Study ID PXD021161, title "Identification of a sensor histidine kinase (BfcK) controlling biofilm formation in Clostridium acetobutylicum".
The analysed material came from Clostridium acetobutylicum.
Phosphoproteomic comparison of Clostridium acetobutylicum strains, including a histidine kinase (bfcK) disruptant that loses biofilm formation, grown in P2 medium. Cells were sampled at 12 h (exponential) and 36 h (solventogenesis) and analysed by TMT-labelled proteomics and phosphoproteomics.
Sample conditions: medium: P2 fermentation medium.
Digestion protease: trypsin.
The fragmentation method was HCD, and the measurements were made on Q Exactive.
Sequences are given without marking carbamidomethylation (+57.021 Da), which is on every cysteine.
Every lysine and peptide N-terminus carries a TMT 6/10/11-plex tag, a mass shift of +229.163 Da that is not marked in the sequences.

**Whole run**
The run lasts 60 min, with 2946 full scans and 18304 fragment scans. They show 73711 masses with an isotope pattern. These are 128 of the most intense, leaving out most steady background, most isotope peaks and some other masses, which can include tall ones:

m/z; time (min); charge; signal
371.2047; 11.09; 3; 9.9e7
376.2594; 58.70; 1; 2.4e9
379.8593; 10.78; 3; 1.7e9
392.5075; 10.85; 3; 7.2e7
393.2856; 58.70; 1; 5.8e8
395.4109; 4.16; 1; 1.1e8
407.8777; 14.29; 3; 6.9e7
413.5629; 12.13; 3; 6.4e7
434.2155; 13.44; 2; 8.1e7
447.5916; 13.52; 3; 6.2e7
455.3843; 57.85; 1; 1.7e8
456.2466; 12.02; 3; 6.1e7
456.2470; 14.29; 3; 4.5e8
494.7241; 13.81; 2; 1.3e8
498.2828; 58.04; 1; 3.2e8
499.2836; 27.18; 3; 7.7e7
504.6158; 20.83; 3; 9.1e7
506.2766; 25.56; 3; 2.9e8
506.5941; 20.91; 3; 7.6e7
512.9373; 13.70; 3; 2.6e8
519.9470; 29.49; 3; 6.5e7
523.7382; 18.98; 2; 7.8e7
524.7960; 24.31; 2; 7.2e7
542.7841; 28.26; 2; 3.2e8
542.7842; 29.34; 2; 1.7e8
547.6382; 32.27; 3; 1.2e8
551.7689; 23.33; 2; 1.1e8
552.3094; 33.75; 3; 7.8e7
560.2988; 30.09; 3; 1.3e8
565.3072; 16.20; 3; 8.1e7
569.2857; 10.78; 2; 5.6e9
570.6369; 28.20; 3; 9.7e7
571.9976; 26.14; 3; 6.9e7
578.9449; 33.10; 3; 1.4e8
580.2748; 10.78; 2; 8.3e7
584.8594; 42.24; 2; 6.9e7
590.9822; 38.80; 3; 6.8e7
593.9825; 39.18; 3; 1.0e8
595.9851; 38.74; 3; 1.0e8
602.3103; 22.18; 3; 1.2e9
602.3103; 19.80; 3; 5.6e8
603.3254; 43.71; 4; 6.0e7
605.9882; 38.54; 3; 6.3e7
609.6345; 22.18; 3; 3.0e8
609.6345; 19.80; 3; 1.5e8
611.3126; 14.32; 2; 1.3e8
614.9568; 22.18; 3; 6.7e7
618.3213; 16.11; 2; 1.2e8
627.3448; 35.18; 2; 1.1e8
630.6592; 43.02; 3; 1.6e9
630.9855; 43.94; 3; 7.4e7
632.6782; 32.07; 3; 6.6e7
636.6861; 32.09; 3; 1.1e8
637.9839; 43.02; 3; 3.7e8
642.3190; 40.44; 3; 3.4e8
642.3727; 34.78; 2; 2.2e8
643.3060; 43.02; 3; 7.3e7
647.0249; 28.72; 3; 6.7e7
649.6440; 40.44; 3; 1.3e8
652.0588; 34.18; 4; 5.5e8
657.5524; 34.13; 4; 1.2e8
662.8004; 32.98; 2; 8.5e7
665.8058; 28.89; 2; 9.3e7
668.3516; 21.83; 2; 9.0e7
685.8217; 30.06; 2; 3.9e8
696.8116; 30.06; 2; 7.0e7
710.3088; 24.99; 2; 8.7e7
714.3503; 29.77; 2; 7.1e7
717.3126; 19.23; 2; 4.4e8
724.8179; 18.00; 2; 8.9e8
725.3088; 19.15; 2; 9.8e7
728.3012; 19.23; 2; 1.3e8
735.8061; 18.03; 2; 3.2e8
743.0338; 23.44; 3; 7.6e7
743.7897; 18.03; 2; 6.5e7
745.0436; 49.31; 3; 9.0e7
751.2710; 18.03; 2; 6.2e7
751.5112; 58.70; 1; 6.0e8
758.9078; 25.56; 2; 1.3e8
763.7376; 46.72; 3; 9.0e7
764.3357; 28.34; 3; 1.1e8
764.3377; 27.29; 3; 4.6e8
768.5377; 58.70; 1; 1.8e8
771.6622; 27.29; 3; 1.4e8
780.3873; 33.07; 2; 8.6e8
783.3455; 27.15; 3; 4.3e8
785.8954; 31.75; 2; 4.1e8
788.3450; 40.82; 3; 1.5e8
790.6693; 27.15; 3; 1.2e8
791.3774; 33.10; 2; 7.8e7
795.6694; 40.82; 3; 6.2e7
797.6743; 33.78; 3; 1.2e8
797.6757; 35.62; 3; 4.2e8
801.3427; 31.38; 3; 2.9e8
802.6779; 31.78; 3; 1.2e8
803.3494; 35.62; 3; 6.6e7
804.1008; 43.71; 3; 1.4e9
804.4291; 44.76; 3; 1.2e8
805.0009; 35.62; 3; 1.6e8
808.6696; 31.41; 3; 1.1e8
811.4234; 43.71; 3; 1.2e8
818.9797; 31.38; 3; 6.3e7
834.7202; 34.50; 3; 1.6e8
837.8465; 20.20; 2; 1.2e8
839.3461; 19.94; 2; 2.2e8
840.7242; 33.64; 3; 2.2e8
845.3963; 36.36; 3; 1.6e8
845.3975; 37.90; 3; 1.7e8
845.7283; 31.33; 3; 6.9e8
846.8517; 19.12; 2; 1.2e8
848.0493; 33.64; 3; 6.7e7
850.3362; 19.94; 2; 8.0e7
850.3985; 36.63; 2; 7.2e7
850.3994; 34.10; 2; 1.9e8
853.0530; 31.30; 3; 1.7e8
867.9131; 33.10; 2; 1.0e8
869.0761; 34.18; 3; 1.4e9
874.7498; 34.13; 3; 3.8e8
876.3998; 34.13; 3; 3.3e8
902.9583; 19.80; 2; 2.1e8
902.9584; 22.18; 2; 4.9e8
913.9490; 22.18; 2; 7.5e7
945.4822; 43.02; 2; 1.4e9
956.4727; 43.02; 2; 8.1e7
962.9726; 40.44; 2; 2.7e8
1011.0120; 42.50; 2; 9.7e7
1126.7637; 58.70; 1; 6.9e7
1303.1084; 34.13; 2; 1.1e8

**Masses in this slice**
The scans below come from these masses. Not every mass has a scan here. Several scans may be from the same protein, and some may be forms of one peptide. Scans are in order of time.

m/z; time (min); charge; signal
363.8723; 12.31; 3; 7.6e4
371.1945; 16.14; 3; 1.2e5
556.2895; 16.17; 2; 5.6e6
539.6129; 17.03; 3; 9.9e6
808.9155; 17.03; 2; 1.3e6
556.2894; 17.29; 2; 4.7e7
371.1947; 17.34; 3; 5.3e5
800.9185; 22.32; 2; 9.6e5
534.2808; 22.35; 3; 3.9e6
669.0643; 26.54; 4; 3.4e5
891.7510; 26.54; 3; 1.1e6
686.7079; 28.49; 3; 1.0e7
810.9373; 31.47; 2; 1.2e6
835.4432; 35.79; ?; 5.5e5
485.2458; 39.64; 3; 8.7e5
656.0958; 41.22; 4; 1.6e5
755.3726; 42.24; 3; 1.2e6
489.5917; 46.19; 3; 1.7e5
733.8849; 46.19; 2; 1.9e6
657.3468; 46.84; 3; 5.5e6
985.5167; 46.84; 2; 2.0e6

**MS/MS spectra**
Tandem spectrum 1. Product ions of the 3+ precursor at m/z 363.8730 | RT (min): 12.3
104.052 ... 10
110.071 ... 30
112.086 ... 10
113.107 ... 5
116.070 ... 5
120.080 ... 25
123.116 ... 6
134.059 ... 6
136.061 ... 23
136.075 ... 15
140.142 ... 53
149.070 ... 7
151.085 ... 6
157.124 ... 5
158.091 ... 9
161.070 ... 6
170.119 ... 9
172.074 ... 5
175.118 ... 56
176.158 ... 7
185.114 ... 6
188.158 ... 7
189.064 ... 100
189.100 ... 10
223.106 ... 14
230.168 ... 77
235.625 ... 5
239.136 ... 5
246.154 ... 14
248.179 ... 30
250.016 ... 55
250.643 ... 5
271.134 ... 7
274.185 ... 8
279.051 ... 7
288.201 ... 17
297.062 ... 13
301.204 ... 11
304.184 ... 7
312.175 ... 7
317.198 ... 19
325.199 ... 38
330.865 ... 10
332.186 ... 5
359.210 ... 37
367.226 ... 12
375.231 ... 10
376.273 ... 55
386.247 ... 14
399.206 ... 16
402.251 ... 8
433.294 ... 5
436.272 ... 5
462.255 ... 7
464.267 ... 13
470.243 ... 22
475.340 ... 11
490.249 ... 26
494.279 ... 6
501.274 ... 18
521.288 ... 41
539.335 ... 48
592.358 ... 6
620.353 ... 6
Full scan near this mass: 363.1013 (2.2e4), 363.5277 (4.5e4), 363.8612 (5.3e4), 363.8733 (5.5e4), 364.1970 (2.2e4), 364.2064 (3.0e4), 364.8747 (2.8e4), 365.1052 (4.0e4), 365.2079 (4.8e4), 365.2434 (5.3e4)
Peptide: AYGVASHR
Match confidence: 95%
Matched peaks:
230.168 → whole tag
175.118 → y1
521.288 → b3
110.071 → imm. H
470.243 → y4
399.206 → y3
136.075 → imm. Y
464.267 → b2
301.204 → b1
112.086 → imm. R-17
158.091 → y1-17
312.175 → y2
592.358 → a4
620.353 → b4
436.272 → a2
235.625 → y4(2+)

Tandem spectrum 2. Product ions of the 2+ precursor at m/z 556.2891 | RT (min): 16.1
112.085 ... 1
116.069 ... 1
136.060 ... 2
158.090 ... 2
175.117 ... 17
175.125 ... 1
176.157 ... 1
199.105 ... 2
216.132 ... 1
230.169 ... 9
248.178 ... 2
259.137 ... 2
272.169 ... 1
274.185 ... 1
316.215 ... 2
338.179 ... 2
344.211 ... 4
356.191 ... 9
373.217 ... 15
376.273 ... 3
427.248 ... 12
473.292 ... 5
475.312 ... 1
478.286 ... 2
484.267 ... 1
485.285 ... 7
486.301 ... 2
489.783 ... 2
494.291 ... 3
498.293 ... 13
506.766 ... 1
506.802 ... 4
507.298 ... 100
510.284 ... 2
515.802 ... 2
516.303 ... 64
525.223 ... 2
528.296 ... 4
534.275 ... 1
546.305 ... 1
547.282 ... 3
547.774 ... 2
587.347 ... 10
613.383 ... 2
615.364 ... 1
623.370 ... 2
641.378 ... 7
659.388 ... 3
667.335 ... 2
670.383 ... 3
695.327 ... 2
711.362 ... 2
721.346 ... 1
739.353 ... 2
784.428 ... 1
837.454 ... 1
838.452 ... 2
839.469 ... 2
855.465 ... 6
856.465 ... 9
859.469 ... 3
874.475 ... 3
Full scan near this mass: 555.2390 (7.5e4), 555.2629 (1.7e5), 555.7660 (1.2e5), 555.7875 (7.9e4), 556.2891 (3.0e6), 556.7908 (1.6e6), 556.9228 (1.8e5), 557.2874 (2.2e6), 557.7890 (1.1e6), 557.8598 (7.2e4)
Peptide: NT[+79.9663]TIPTR
Match confidence: 99%
Matched peaks:
507.298 → p-98(2+)
175.117 → y1
373.217 → y3
427.248 → b2-98
587.347 → y5
230.169 → whole tag
356.191 → y3-17
641.378 → b4-98
344.211 → b1
528.296 → b3-98
670.383 → y6-98
547.282 → p-18(2+)
739.353 → b4
486.301 → y4
525.223 → b2
547.774 → p-17(2+)
158.090 → y1-17
316.215 → a1
259.137 → y2-17
711.362 → a4
199.105 → int PT
721.346 → b4-18
112.085 → imm. R-17

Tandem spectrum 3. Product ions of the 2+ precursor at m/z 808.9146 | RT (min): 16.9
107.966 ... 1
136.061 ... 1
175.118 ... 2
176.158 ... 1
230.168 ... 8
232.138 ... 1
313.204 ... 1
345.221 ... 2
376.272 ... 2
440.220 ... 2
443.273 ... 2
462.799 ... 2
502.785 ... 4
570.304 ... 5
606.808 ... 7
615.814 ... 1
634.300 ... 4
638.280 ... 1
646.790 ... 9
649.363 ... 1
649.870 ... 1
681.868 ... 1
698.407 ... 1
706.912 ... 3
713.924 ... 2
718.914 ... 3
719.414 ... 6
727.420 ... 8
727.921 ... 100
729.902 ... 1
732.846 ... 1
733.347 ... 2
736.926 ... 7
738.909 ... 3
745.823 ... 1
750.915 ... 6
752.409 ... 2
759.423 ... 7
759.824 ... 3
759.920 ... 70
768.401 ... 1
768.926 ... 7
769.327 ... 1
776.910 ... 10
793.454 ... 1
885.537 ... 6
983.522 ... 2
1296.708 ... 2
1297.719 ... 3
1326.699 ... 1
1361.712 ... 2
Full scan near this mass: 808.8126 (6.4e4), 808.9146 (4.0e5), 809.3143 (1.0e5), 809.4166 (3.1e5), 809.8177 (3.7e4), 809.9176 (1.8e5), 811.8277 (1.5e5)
Peptide: M[+15.9949]AADNKS[+79.9663]LGR
Match confidence: 90%
Matched peaks:
759.920 → p-98(2+)
776.910 → p-64(2+)
230.168 → whole tag
885.537 → y6-98
570.304 → b4-64
634.300 → b4
345.221 → y3
175.118 → y1
983.522 → y6
443.273 → y6-98(2+)
232.138 → y2

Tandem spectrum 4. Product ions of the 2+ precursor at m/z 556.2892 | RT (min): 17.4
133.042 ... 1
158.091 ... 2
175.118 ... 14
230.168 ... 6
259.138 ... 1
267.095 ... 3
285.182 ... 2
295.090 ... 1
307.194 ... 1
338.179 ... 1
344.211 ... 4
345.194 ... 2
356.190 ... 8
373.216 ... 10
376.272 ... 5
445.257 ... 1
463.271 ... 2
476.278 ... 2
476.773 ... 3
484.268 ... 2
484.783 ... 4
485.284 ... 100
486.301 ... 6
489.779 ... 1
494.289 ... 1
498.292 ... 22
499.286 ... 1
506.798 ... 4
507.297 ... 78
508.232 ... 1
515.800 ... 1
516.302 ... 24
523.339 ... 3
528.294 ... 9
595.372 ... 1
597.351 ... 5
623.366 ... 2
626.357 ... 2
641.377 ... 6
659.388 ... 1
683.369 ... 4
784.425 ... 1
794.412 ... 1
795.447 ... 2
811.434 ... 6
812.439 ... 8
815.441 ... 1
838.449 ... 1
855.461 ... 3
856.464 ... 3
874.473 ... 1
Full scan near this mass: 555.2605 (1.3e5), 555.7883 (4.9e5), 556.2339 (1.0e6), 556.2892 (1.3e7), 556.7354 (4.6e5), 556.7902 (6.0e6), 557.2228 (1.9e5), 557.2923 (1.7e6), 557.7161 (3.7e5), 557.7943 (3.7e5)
The same precursor as scan 2. A modification may sit on another residue here, which would move the fragments between the two sites. Recurring here: scan 2's b1, y1, y3 and y4.
Peptide: NTT[+79.9663]IPTR
Match confidence: 95%
Matched peaks:
507.297 → p-98(2+)
175.118 → y1
373.216 → y3
528.294 → b3-98
356.190 → y3-17
486.301 → y4
230.168 → whole tag
641.377 → b4-98
344.211 → b1
158.091 → y1-17
445.257 → b2
259.138 → y2-17

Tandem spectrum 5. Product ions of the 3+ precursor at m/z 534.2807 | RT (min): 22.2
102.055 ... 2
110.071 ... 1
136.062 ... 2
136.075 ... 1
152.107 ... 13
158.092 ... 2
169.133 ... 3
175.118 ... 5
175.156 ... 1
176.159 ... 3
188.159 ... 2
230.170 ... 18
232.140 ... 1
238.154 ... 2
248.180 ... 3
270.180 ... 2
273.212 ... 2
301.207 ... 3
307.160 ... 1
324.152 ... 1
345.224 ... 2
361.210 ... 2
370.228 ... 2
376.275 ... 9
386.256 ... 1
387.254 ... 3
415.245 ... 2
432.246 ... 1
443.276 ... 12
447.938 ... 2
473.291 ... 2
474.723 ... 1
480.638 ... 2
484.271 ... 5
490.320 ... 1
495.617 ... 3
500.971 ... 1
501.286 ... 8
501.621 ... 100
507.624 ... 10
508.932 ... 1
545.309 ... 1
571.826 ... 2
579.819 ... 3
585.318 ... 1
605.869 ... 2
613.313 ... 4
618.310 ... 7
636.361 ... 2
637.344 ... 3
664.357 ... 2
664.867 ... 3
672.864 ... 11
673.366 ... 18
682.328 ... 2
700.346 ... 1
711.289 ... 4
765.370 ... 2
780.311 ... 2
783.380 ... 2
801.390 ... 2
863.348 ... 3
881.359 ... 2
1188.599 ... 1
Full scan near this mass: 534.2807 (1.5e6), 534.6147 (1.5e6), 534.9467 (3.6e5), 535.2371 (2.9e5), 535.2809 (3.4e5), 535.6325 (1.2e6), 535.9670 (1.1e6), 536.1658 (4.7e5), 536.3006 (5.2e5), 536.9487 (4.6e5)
Relative to scan 3, this peptide measures about 15.99 Da lighter. Shared peaks include scan 3's y1, y2 and y3. Moved by the same mass: that scan's b4 to 618.310.
Peptide: MAADNKS[+79.9663]LGR
Match confidence: 99%
Matched peaks:
501.621 → p-98(3+)
230.170 → whole tag
443.276 → y6-98(2+)
618.310 → b4
175.118 → y1
664.867 → b9-98(2+)
579.819 → b7-98(2+)
571.826 → y9-98(2+)
158.092 → y1-17
361.210 → b1
636.361 → b8-98(2+)
345.224 → y3
432.246 → b2
545.309 → b6(2+)
232.140 → y2
386.256 → y5-98(2+)

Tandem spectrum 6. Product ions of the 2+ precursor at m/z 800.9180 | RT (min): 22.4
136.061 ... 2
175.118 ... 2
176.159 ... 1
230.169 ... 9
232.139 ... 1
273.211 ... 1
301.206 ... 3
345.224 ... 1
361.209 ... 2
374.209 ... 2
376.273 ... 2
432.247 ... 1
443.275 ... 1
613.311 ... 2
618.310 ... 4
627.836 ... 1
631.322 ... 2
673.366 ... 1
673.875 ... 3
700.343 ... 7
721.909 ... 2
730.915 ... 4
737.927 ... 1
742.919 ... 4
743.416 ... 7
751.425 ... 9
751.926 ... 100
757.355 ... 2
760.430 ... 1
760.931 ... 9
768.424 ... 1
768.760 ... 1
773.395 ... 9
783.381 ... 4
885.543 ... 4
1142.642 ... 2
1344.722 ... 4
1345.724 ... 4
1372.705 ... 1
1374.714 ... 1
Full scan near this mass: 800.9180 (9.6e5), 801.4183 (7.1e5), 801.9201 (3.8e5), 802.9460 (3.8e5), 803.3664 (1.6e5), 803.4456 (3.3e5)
The same neutral mass as scan 5, in a different charge state and at about the same time. Recurring here: that scan's b1, b2, b4, y1, y2 and y3.
Peptide: MAADNKS[+79.9663]LGR
Match confidence: 99%
Matched peaks:
751.926 → p-98(2+)
230.169 → whole tag
618.310 → b4
885.543 → y6-98
175.118 → y1
361.209 → b1
1142.642 → y9-98
443.275 → y6-98(2+)
345.224 → y3
432.247 → b2
232.139 → y2

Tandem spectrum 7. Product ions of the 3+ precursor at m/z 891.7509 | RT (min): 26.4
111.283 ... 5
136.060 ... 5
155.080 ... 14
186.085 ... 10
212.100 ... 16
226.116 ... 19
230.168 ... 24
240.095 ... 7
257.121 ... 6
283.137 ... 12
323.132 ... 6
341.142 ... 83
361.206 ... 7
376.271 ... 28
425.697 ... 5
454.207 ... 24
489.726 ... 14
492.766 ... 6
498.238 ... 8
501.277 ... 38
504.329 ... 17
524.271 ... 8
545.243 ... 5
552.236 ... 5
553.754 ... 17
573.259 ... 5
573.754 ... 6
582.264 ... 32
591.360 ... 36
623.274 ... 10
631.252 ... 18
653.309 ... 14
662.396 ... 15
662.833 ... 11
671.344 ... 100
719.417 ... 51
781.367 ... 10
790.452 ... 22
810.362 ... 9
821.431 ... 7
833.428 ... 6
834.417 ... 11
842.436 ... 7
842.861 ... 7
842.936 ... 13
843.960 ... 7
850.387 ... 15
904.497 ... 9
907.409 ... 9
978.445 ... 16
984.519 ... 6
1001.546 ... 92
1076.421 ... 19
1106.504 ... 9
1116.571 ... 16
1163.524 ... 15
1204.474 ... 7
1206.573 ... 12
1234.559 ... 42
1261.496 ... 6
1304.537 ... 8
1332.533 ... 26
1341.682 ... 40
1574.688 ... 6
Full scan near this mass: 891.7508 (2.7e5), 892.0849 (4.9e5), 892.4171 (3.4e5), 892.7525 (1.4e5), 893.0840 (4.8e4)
Peptide: MYEQS[+79.9663]GAQGAPGADPNAGASQK
Match confidence: 99%
Matched peaks:
671.344 → y12(2+)
1001.546 → y8
341.142 → int PGAD
719.417 → y5
1234.559 → b10-98
1341.682 → y12
501.277 → y8(2+)
591.360 → y3
376.271 → y1
1332.533 → b10
230.168 → whole tag
790.452 → y6
1076.421 → b7
226.116 → int GAP
504.329 → y2
978.445 → b7-98
1116.571 → y9
212.100 → int PN
850.387 → b5-98
662.396 → y4
1163.524 → b9-98
653.309 → b3
155.080 → int PG
283.137 → int PNA
662.833 → y12-17(2+)
781.367 → b4
186.085 → int QG
1106.504 → b8-98
904.497 → y7
907.409 → b6-98
524.271 → b2
1304.537 → a10
1204.474 → b8
361.206 → b1
1574.688 → b14-98
257.121 → int GAQ
492.766 → y8-17(2+)
984.519 → y8-17
1261.496 → b9
552.236 → int PGADPN

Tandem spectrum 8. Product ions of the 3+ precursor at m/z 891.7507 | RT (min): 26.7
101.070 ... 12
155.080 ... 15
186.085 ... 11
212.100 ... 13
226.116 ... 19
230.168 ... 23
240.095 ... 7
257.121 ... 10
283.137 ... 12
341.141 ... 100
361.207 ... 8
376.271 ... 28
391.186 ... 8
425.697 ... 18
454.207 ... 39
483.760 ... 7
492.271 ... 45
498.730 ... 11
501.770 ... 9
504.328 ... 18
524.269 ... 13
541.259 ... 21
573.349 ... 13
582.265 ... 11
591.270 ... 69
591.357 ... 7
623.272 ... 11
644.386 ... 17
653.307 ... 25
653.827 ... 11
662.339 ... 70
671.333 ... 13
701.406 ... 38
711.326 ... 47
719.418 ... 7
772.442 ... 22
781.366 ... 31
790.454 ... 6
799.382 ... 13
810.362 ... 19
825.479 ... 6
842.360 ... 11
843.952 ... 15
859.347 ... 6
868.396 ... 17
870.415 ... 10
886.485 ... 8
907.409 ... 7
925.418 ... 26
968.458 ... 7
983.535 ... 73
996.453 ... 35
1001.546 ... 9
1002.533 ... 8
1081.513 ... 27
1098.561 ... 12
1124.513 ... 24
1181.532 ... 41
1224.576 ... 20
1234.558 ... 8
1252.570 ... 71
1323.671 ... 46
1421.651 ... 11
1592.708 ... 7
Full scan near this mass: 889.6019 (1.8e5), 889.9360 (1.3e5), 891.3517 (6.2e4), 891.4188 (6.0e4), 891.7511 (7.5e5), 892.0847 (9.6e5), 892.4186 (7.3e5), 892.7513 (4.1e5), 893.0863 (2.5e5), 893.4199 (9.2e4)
The same precursor as scan 7 and at about the same time. A modification may sit on another residue here, which would move the fragments between the two sites. Shared peaks include scan 7's b1, b2, b3, b4, y1 and y2.
Peptide: MYEQSGAQGAPGADPNAGAS[+79.9663]QK
Match confidence: 99%
Matched peaks:
341.141 → int PGAD
983.535 → y8-98
1252.570 → b10
662.339 → y12-98(2+)
711.326 → y12(2+)
1323.671 → y12-98
492.271 → y8-98(2+)
1181.532 → b9
701.406 → y5-98
996.453 → b7
781.366 → b4
376.271 → y1
1081.513 → y8
925.418 → b6
653.307 → b3
1124.513 → b8
230.168 → whole tag
772.442 → y6-98
541.259 → y8(2+)
1224.576 → a10
226.116 → int GAP
504.328 → y2
868.396 → b5
644.386 → y4-98
155.080 → int PG
524.269 → b2
212.100 → int PN
573.349 → y3-98
799.382 → y5
101.070 → imm. Q
283.137 → int PNA
1098.561 → y9-98
1421.651 → y12
186.085 → int QG
870.415 → y6
257.121 → int GAQ
1234.558 → b10-18
361.207 → b1
391.186 → y5-18(2+)
886.485 → y7-98
1592.708 → b14
968.458 → a7
907.409 → b6-18

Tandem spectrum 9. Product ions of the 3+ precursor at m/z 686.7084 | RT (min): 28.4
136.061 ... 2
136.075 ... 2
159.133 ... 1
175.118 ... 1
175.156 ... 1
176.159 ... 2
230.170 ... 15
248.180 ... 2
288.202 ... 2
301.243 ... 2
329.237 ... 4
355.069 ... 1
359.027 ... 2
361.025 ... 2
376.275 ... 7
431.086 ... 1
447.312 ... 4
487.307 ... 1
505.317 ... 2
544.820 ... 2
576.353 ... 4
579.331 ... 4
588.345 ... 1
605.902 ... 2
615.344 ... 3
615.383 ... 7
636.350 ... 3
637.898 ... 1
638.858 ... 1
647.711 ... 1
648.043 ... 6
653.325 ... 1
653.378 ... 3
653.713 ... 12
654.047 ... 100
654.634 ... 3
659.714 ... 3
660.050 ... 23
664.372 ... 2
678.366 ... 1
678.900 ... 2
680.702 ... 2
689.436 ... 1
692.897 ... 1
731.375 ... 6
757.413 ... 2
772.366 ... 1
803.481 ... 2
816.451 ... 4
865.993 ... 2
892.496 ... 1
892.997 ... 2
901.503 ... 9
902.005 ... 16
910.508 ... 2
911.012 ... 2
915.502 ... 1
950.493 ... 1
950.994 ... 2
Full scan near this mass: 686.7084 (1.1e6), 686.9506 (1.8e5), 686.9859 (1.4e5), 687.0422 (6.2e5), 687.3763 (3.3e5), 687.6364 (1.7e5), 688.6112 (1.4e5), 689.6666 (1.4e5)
Peptide: VSAEDKS[+79.9663]NIEAK
Match confidence: 99%
Matched peaks:
654.047 → p-98(3+)
230.170 → whole tag
376.275 → y1
615.383 → y7-98(2+)
731.375 → b5
816.451 → y11-98(2+)
579.331 → b7-98(2+)
447.312 → y2
576.353 → y3
329.237 → b1
636.350 → b8-98(2+)
680.702 → p-18(3+)
301.243 → a1
803.481 → y5
757.413 → b10-98(2+)
664.372 → y7(2+)
544.820 → b6(2+)
689.436 → y4
692.897 → b9-98(2+)
487.307 → b3

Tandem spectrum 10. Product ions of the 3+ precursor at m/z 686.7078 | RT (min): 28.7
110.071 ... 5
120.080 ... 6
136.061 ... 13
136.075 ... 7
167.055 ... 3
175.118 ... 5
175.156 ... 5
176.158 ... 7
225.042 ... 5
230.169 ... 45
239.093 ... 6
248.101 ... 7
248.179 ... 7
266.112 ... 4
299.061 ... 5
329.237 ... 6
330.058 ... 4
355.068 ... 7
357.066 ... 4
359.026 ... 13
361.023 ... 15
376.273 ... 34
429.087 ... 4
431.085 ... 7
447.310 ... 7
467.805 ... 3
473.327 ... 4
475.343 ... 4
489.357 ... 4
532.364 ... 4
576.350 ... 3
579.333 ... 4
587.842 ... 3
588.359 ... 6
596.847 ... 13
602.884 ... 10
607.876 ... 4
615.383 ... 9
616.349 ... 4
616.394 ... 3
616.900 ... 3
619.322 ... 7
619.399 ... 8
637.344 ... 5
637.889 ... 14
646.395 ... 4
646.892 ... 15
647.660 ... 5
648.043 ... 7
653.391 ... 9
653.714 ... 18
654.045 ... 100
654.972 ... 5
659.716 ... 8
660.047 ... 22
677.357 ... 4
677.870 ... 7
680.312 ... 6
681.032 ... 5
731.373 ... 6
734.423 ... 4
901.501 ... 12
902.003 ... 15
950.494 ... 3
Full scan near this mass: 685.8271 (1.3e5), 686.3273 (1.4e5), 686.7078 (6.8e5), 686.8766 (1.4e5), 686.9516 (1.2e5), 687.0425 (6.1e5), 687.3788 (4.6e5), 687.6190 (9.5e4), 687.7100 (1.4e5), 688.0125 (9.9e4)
The same precursor as scan 9 and at about the same time. Shared peaks include scan 9's b1, b5, y1, y2 and y3.
Peptide: VSAEDKS[+79.9663]NIEAK
Match confidence: 99%
Matched peaks:
654.045 → p-98(3+)
230.169 → whole tag
376.273 → y1
615.383 → y7-98(2+)
447.310 → y2
329.237 → b1
731.373 → b5
681.032 → p-17(3+)
616.349 → b4
579.333 → b7-98(2+)
576.350 → y3

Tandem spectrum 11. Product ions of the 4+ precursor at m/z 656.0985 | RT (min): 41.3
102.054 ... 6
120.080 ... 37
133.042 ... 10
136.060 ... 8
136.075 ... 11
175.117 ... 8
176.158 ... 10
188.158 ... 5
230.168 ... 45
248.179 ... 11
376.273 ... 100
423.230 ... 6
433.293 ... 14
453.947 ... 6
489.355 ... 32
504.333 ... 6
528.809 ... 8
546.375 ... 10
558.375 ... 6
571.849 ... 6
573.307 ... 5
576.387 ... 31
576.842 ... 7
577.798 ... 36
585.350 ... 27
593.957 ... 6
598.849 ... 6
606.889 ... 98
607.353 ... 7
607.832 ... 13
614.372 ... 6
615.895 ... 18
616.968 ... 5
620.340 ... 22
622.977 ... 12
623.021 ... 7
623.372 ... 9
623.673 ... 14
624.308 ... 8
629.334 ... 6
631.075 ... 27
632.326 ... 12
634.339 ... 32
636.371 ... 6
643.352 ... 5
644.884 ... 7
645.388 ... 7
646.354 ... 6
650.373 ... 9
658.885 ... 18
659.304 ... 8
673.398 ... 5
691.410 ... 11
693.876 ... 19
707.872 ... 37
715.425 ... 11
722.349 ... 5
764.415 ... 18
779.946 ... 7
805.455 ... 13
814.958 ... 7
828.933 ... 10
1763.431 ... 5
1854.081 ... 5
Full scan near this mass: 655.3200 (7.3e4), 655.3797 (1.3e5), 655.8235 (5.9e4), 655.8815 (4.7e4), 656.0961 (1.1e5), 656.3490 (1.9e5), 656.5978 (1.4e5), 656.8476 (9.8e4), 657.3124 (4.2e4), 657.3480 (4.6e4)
Peptide: KAS[+79.9663]TNNLFIECNDSIK
Match confidence: 50%
Close rivals: KAST[+79.9663]NNLFIECNDSIK, 50%
The site of the modification is ambiguous.
Matched peaks under the best match:
376.273 → y1
230.168 → whole tag
707.872 → b8(2+)
120.080 → imm. F
577.798 → b6(2+)
489.355 → y2
634.339 → b7(2+)
576.387 → y3
585.350 → b7-98(2+)
764.415 → b9(2+)
658.885 → b8-98(2+)
805.455 → y5
691.410 → y4
715.425 → b9-98(2+)
133.042 → imm. C(cam)
828.933 → b10(2+)
528.809 → b6-98(2+)
779.946 → b10-98(2+)
558.375 → y3-18
102.054 → imm. E
673.398 → y4-18

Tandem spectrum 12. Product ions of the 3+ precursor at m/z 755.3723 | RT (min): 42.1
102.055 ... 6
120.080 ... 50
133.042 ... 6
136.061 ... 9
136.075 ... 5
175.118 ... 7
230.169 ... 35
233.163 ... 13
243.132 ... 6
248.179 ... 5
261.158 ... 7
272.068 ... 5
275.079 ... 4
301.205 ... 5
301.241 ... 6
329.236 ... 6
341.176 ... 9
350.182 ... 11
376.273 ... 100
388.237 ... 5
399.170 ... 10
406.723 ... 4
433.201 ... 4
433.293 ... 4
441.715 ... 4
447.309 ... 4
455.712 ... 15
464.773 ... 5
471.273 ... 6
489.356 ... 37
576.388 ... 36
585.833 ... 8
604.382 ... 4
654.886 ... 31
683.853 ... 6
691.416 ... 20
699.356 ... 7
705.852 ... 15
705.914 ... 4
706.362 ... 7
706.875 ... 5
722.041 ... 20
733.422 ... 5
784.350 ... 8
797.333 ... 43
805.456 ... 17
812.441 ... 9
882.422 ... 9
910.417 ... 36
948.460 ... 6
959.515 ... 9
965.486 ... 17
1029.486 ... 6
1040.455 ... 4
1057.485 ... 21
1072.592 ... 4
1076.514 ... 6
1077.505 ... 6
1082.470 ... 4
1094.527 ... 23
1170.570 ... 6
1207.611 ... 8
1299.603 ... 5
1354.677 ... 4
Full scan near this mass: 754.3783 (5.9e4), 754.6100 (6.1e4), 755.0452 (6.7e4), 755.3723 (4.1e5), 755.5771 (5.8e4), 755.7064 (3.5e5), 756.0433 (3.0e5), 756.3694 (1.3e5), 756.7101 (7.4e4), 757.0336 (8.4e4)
Peptide: AST[+79.9663]NNLFIECNDSIK
Match confidence: 95%
Matched peaks:
376.273 → y1
120.080 → imm. F
797.333 → b5
489.356 → y2
576.388 → y3
910.417 → b6
230.169 → whole tag
1094.527 → y7
1057.485 → b7
691.416 → y4
805.456 → y5
965.486 → y6
233.163 → int LF-28
812.441 → b6-98
959.515 → b7-98
882.422 → a6
1207.611 → y8
261.158 → int LF
699.356 → b5-98
471.273 → b3-98
243.132 → int IE
1077.505 → y7-17
948.460 → y6-17
1076.514 → y7-18
133.042 → imm. C(cam)
102.055 → imm. E
1029.486 → a7
1170.570 → b8
388.237 → b2
301.205 → b1
1299.603 → b9
1040.455 → b7-17
275.079 → int CN
1354.677 → y9
1072.592 → b8-98

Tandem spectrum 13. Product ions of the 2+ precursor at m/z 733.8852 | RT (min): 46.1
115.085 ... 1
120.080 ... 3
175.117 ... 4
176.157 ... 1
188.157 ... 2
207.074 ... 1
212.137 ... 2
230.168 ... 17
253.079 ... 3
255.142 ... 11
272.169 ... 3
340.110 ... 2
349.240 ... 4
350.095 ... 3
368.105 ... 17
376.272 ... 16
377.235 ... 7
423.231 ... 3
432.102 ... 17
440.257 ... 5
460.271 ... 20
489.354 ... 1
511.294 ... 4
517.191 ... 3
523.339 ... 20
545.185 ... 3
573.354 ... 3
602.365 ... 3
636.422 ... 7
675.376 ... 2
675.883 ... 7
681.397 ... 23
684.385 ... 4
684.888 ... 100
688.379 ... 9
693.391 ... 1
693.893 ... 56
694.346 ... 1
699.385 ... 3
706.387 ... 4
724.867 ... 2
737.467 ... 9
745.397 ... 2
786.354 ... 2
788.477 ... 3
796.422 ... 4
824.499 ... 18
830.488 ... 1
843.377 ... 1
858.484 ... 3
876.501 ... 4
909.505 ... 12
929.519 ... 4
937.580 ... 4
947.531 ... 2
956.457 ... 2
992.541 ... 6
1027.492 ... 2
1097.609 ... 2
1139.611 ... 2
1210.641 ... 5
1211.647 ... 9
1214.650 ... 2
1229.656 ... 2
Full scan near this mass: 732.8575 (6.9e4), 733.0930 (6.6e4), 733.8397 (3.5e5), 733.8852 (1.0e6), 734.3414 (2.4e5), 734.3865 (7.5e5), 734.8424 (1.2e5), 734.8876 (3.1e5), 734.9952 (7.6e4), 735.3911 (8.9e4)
Peptide: FT[+79.9663]LDGIAPAPR
Match confidence: 99%
Matched peaks:
684.888 → p-98(2+)
681.397 → y7
460.271 → b2-98
230.168 → whole tag
909.505 → y9
255.142 → y2-17
688.379 → b4-98
377.235 → b1
992.541 → y10-98
440.257 → y4
929.519 → b7-98
349.240 → a1
511.294 → y5
796.422 → y8
175.117 → y1
573.354 → b3-98
120.080 → imm. F
858.484 → b6-98
272.169 → y2
423.231 → y4-17
786.354 → b4
724.867 → p-18(2+)
956.457 → b6
745.397 → b5-98
1027.492 → b7
1097.609 → b9-98
843.377 → b5

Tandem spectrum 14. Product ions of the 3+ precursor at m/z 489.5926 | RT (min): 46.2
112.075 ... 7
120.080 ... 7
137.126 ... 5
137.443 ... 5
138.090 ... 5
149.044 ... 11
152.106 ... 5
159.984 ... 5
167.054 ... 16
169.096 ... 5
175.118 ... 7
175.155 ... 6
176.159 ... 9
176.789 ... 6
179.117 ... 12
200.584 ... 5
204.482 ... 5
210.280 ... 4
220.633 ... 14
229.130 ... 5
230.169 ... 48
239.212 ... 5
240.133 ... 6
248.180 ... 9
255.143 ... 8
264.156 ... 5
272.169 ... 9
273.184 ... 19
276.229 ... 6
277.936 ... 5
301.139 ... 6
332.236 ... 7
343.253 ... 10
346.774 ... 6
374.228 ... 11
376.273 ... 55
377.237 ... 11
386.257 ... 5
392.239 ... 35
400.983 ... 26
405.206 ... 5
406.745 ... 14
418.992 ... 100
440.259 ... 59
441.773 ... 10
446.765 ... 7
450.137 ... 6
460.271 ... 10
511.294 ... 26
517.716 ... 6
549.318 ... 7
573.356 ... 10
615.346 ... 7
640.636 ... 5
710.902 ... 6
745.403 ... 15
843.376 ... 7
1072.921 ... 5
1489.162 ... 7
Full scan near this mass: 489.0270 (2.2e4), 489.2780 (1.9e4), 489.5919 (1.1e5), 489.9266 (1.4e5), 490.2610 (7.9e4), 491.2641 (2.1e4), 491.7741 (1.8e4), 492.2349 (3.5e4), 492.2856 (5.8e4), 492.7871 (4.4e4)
The same neutral mass as scan 13, in a different charge state and at about the same time. Shared peaks include scan 13's b1, b5, y1, y2, y4 and y5.
Peptide: FT[+79.9663]LDGIAPAPR
Match confidence: 99%
Matched peaks:
440.259 → y4
230.169 → whole tag
511.294 → y5
745.403 → b5-98
220.633 → y4(2+)
377.237 → b1
573.356 → b3-98
460.271 → b2-98
272.169 → y2
255.143 → y2-17
175.118 → y1
120.080 → imm. F
843.376 → b5
240.133 → int APA

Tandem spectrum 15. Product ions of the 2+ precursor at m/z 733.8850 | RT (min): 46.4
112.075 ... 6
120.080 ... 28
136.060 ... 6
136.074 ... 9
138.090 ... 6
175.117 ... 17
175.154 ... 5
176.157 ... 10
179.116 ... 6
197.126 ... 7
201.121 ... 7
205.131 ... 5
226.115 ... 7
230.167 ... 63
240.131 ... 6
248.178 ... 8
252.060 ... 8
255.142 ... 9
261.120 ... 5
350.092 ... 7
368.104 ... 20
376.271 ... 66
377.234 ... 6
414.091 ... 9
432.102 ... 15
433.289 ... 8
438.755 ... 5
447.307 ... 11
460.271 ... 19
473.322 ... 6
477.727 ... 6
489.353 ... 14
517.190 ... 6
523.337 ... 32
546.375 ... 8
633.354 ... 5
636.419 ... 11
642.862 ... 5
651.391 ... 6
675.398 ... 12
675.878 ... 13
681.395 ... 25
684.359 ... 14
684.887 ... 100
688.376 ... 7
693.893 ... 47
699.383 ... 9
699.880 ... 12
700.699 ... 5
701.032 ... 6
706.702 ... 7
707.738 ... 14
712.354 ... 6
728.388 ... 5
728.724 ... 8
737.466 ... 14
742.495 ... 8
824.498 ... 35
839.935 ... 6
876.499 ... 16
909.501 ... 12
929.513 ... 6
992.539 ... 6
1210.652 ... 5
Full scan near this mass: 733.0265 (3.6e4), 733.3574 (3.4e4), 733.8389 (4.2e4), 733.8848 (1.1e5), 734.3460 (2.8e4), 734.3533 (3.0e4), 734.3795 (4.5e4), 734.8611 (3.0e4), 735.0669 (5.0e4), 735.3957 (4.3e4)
The same precursor as scan 13 and at about the same time. Shared peaks include scan 13's b1, y1, y7 and y9.
Peptide: FT[+79.9663]LDGIAPAPR
Match confidence: 98%
Matched peaks:
684.887 → p-98(2+)
120.080 → imm. F
681.395 → y7
460.271 → b2-98
175.117 → y1
909.501 → y9
255.142 → y2-17
688.376 → b4-98
377.234 → b1
929.513 → b7-98
992.539 → y10-98

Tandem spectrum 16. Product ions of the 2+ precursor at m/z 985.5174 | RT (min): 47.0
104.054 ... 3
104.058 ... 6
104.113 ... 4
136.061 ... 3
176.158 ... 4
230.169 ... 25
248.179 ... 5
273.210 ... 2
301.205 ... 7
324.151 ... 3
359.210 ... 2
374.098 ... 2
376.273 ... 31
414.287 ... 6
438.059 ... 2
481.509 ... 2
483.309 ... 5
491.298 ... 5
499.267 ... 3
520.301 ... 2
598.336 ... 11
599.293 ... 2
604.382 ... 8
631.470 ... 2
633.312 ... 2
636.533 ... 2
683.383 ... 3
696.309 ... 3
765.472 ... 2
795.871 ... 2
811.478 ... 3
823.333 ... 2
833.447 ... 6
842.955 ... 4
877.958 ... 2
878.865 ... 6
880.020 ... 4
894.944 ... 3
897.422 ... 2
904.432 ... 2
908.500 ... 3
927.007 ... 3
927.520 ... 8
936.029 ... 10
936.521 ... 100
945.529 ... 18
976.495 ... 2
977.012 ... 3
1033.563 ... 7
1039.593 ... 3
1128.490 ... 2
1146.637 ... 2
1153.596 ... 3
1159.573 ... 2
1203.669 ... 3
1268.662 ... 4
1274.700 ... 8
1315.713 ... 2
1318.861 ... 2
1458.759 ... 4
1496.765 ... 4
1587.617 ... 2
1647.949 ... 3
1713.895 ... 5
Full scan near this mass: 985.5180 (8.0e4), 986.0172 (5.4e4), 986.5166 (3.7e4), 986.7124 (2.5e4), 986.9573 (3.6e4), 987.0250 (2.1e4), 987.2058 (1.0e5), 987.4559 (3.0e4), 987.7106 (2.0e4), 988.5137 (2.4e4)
Peptide: ALS[+79.9663]DAGLSINDIDK
Match confidence: 99%
Matched peaks:
936.521 → p-98(2+)
376.273 → y1
230.169 → whole tag
598.336 → b4-98
604.382 → y3
1274.700 → y10
301.205 → b1
1033.563 → y7
833.447 → y5
414.287 → b2
491.298 → y2
483.309 → b3-98
1268.662 → b11-98
1458.759 → y12-98
1496.765 → b13-98
1039.593 → b9-98
696.309 → b4
1203.669 → y9
1146.637 → y8
976.495 → p-18(2+)
273.210 → a1

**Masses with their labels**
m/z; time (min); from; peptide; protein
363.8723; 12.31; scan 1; AYGVASHR; argC
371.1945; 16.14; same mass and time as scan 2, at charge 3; NT[+79.9663]TIPTR; dnaK
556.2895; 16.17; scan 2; NT[+79.9663]TIPTR; dnaK
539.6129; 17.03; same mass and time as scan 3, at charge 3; M[+15.9949]AADNKS[+79.9663]LGR; dnaK
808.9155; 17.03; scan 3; M[+15.9949]AADNKS[+79.9663]LGR; dnaK
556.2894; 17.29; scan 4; NTT[+79.9663]IPTR; dnaK
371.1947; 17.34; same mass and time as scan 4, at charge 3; NTT[+79.9663]IPTR; dnaK
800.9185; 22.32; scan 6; MAADNKS[+79.9663]LGR; dnaK
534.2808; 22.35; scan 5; MAADNKS[+79.9663]LGR; dnaK
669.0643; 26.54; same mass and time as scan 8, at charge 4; MYEQSGAQGAPGADPNAGAS[+79.9663]QK; dnaK
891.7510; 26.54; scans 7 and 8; MYEQS[+79.9663]GAQGAPGADPNAGASQK; dnaK
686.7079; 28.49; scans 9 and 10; VSAEDKS[+79.9663]NIEAK; dnaK
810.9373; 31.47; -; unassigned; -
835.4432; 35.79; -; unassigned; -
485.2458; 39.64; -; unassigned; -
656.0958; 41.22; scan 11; KAS[+79.9663]TNNLFIECNDSIK (site uncertain); argC
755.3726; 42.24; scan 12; AST[+79.9663]NNLFIECNDSIK; argC
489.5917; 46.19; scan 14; FT[+79.9663]LDGIAPAPR; dnaK
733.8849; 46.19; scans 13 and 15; FT[+79.9663]LDGIAPAPR; dnaK
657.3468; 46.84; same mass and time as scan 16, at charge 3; ALS[+79.9663]DAGLSINDIDK; dnaK
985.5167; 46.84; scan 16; ALS[+79.9663]DAGLSINDIDK; dnaK

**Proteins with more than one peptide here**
- Scans 1, 11 and 12: 3 peptides of N-acetyl-gamma-glutamyl-phosphate reductase (argC, Q97GH7). These scans cover residues 188-211 of its 345 residues.
- Scans 2, 3, 4, 5, 6, 7, 8, 9, 10, 13, 14, 15 and 16: 6 peptides of Chaperone protein DnaK (dnaK, P30721). These scans cover residues 295-308, 387-393, 419-439, 529-540 and 574-595 of its 615 residues.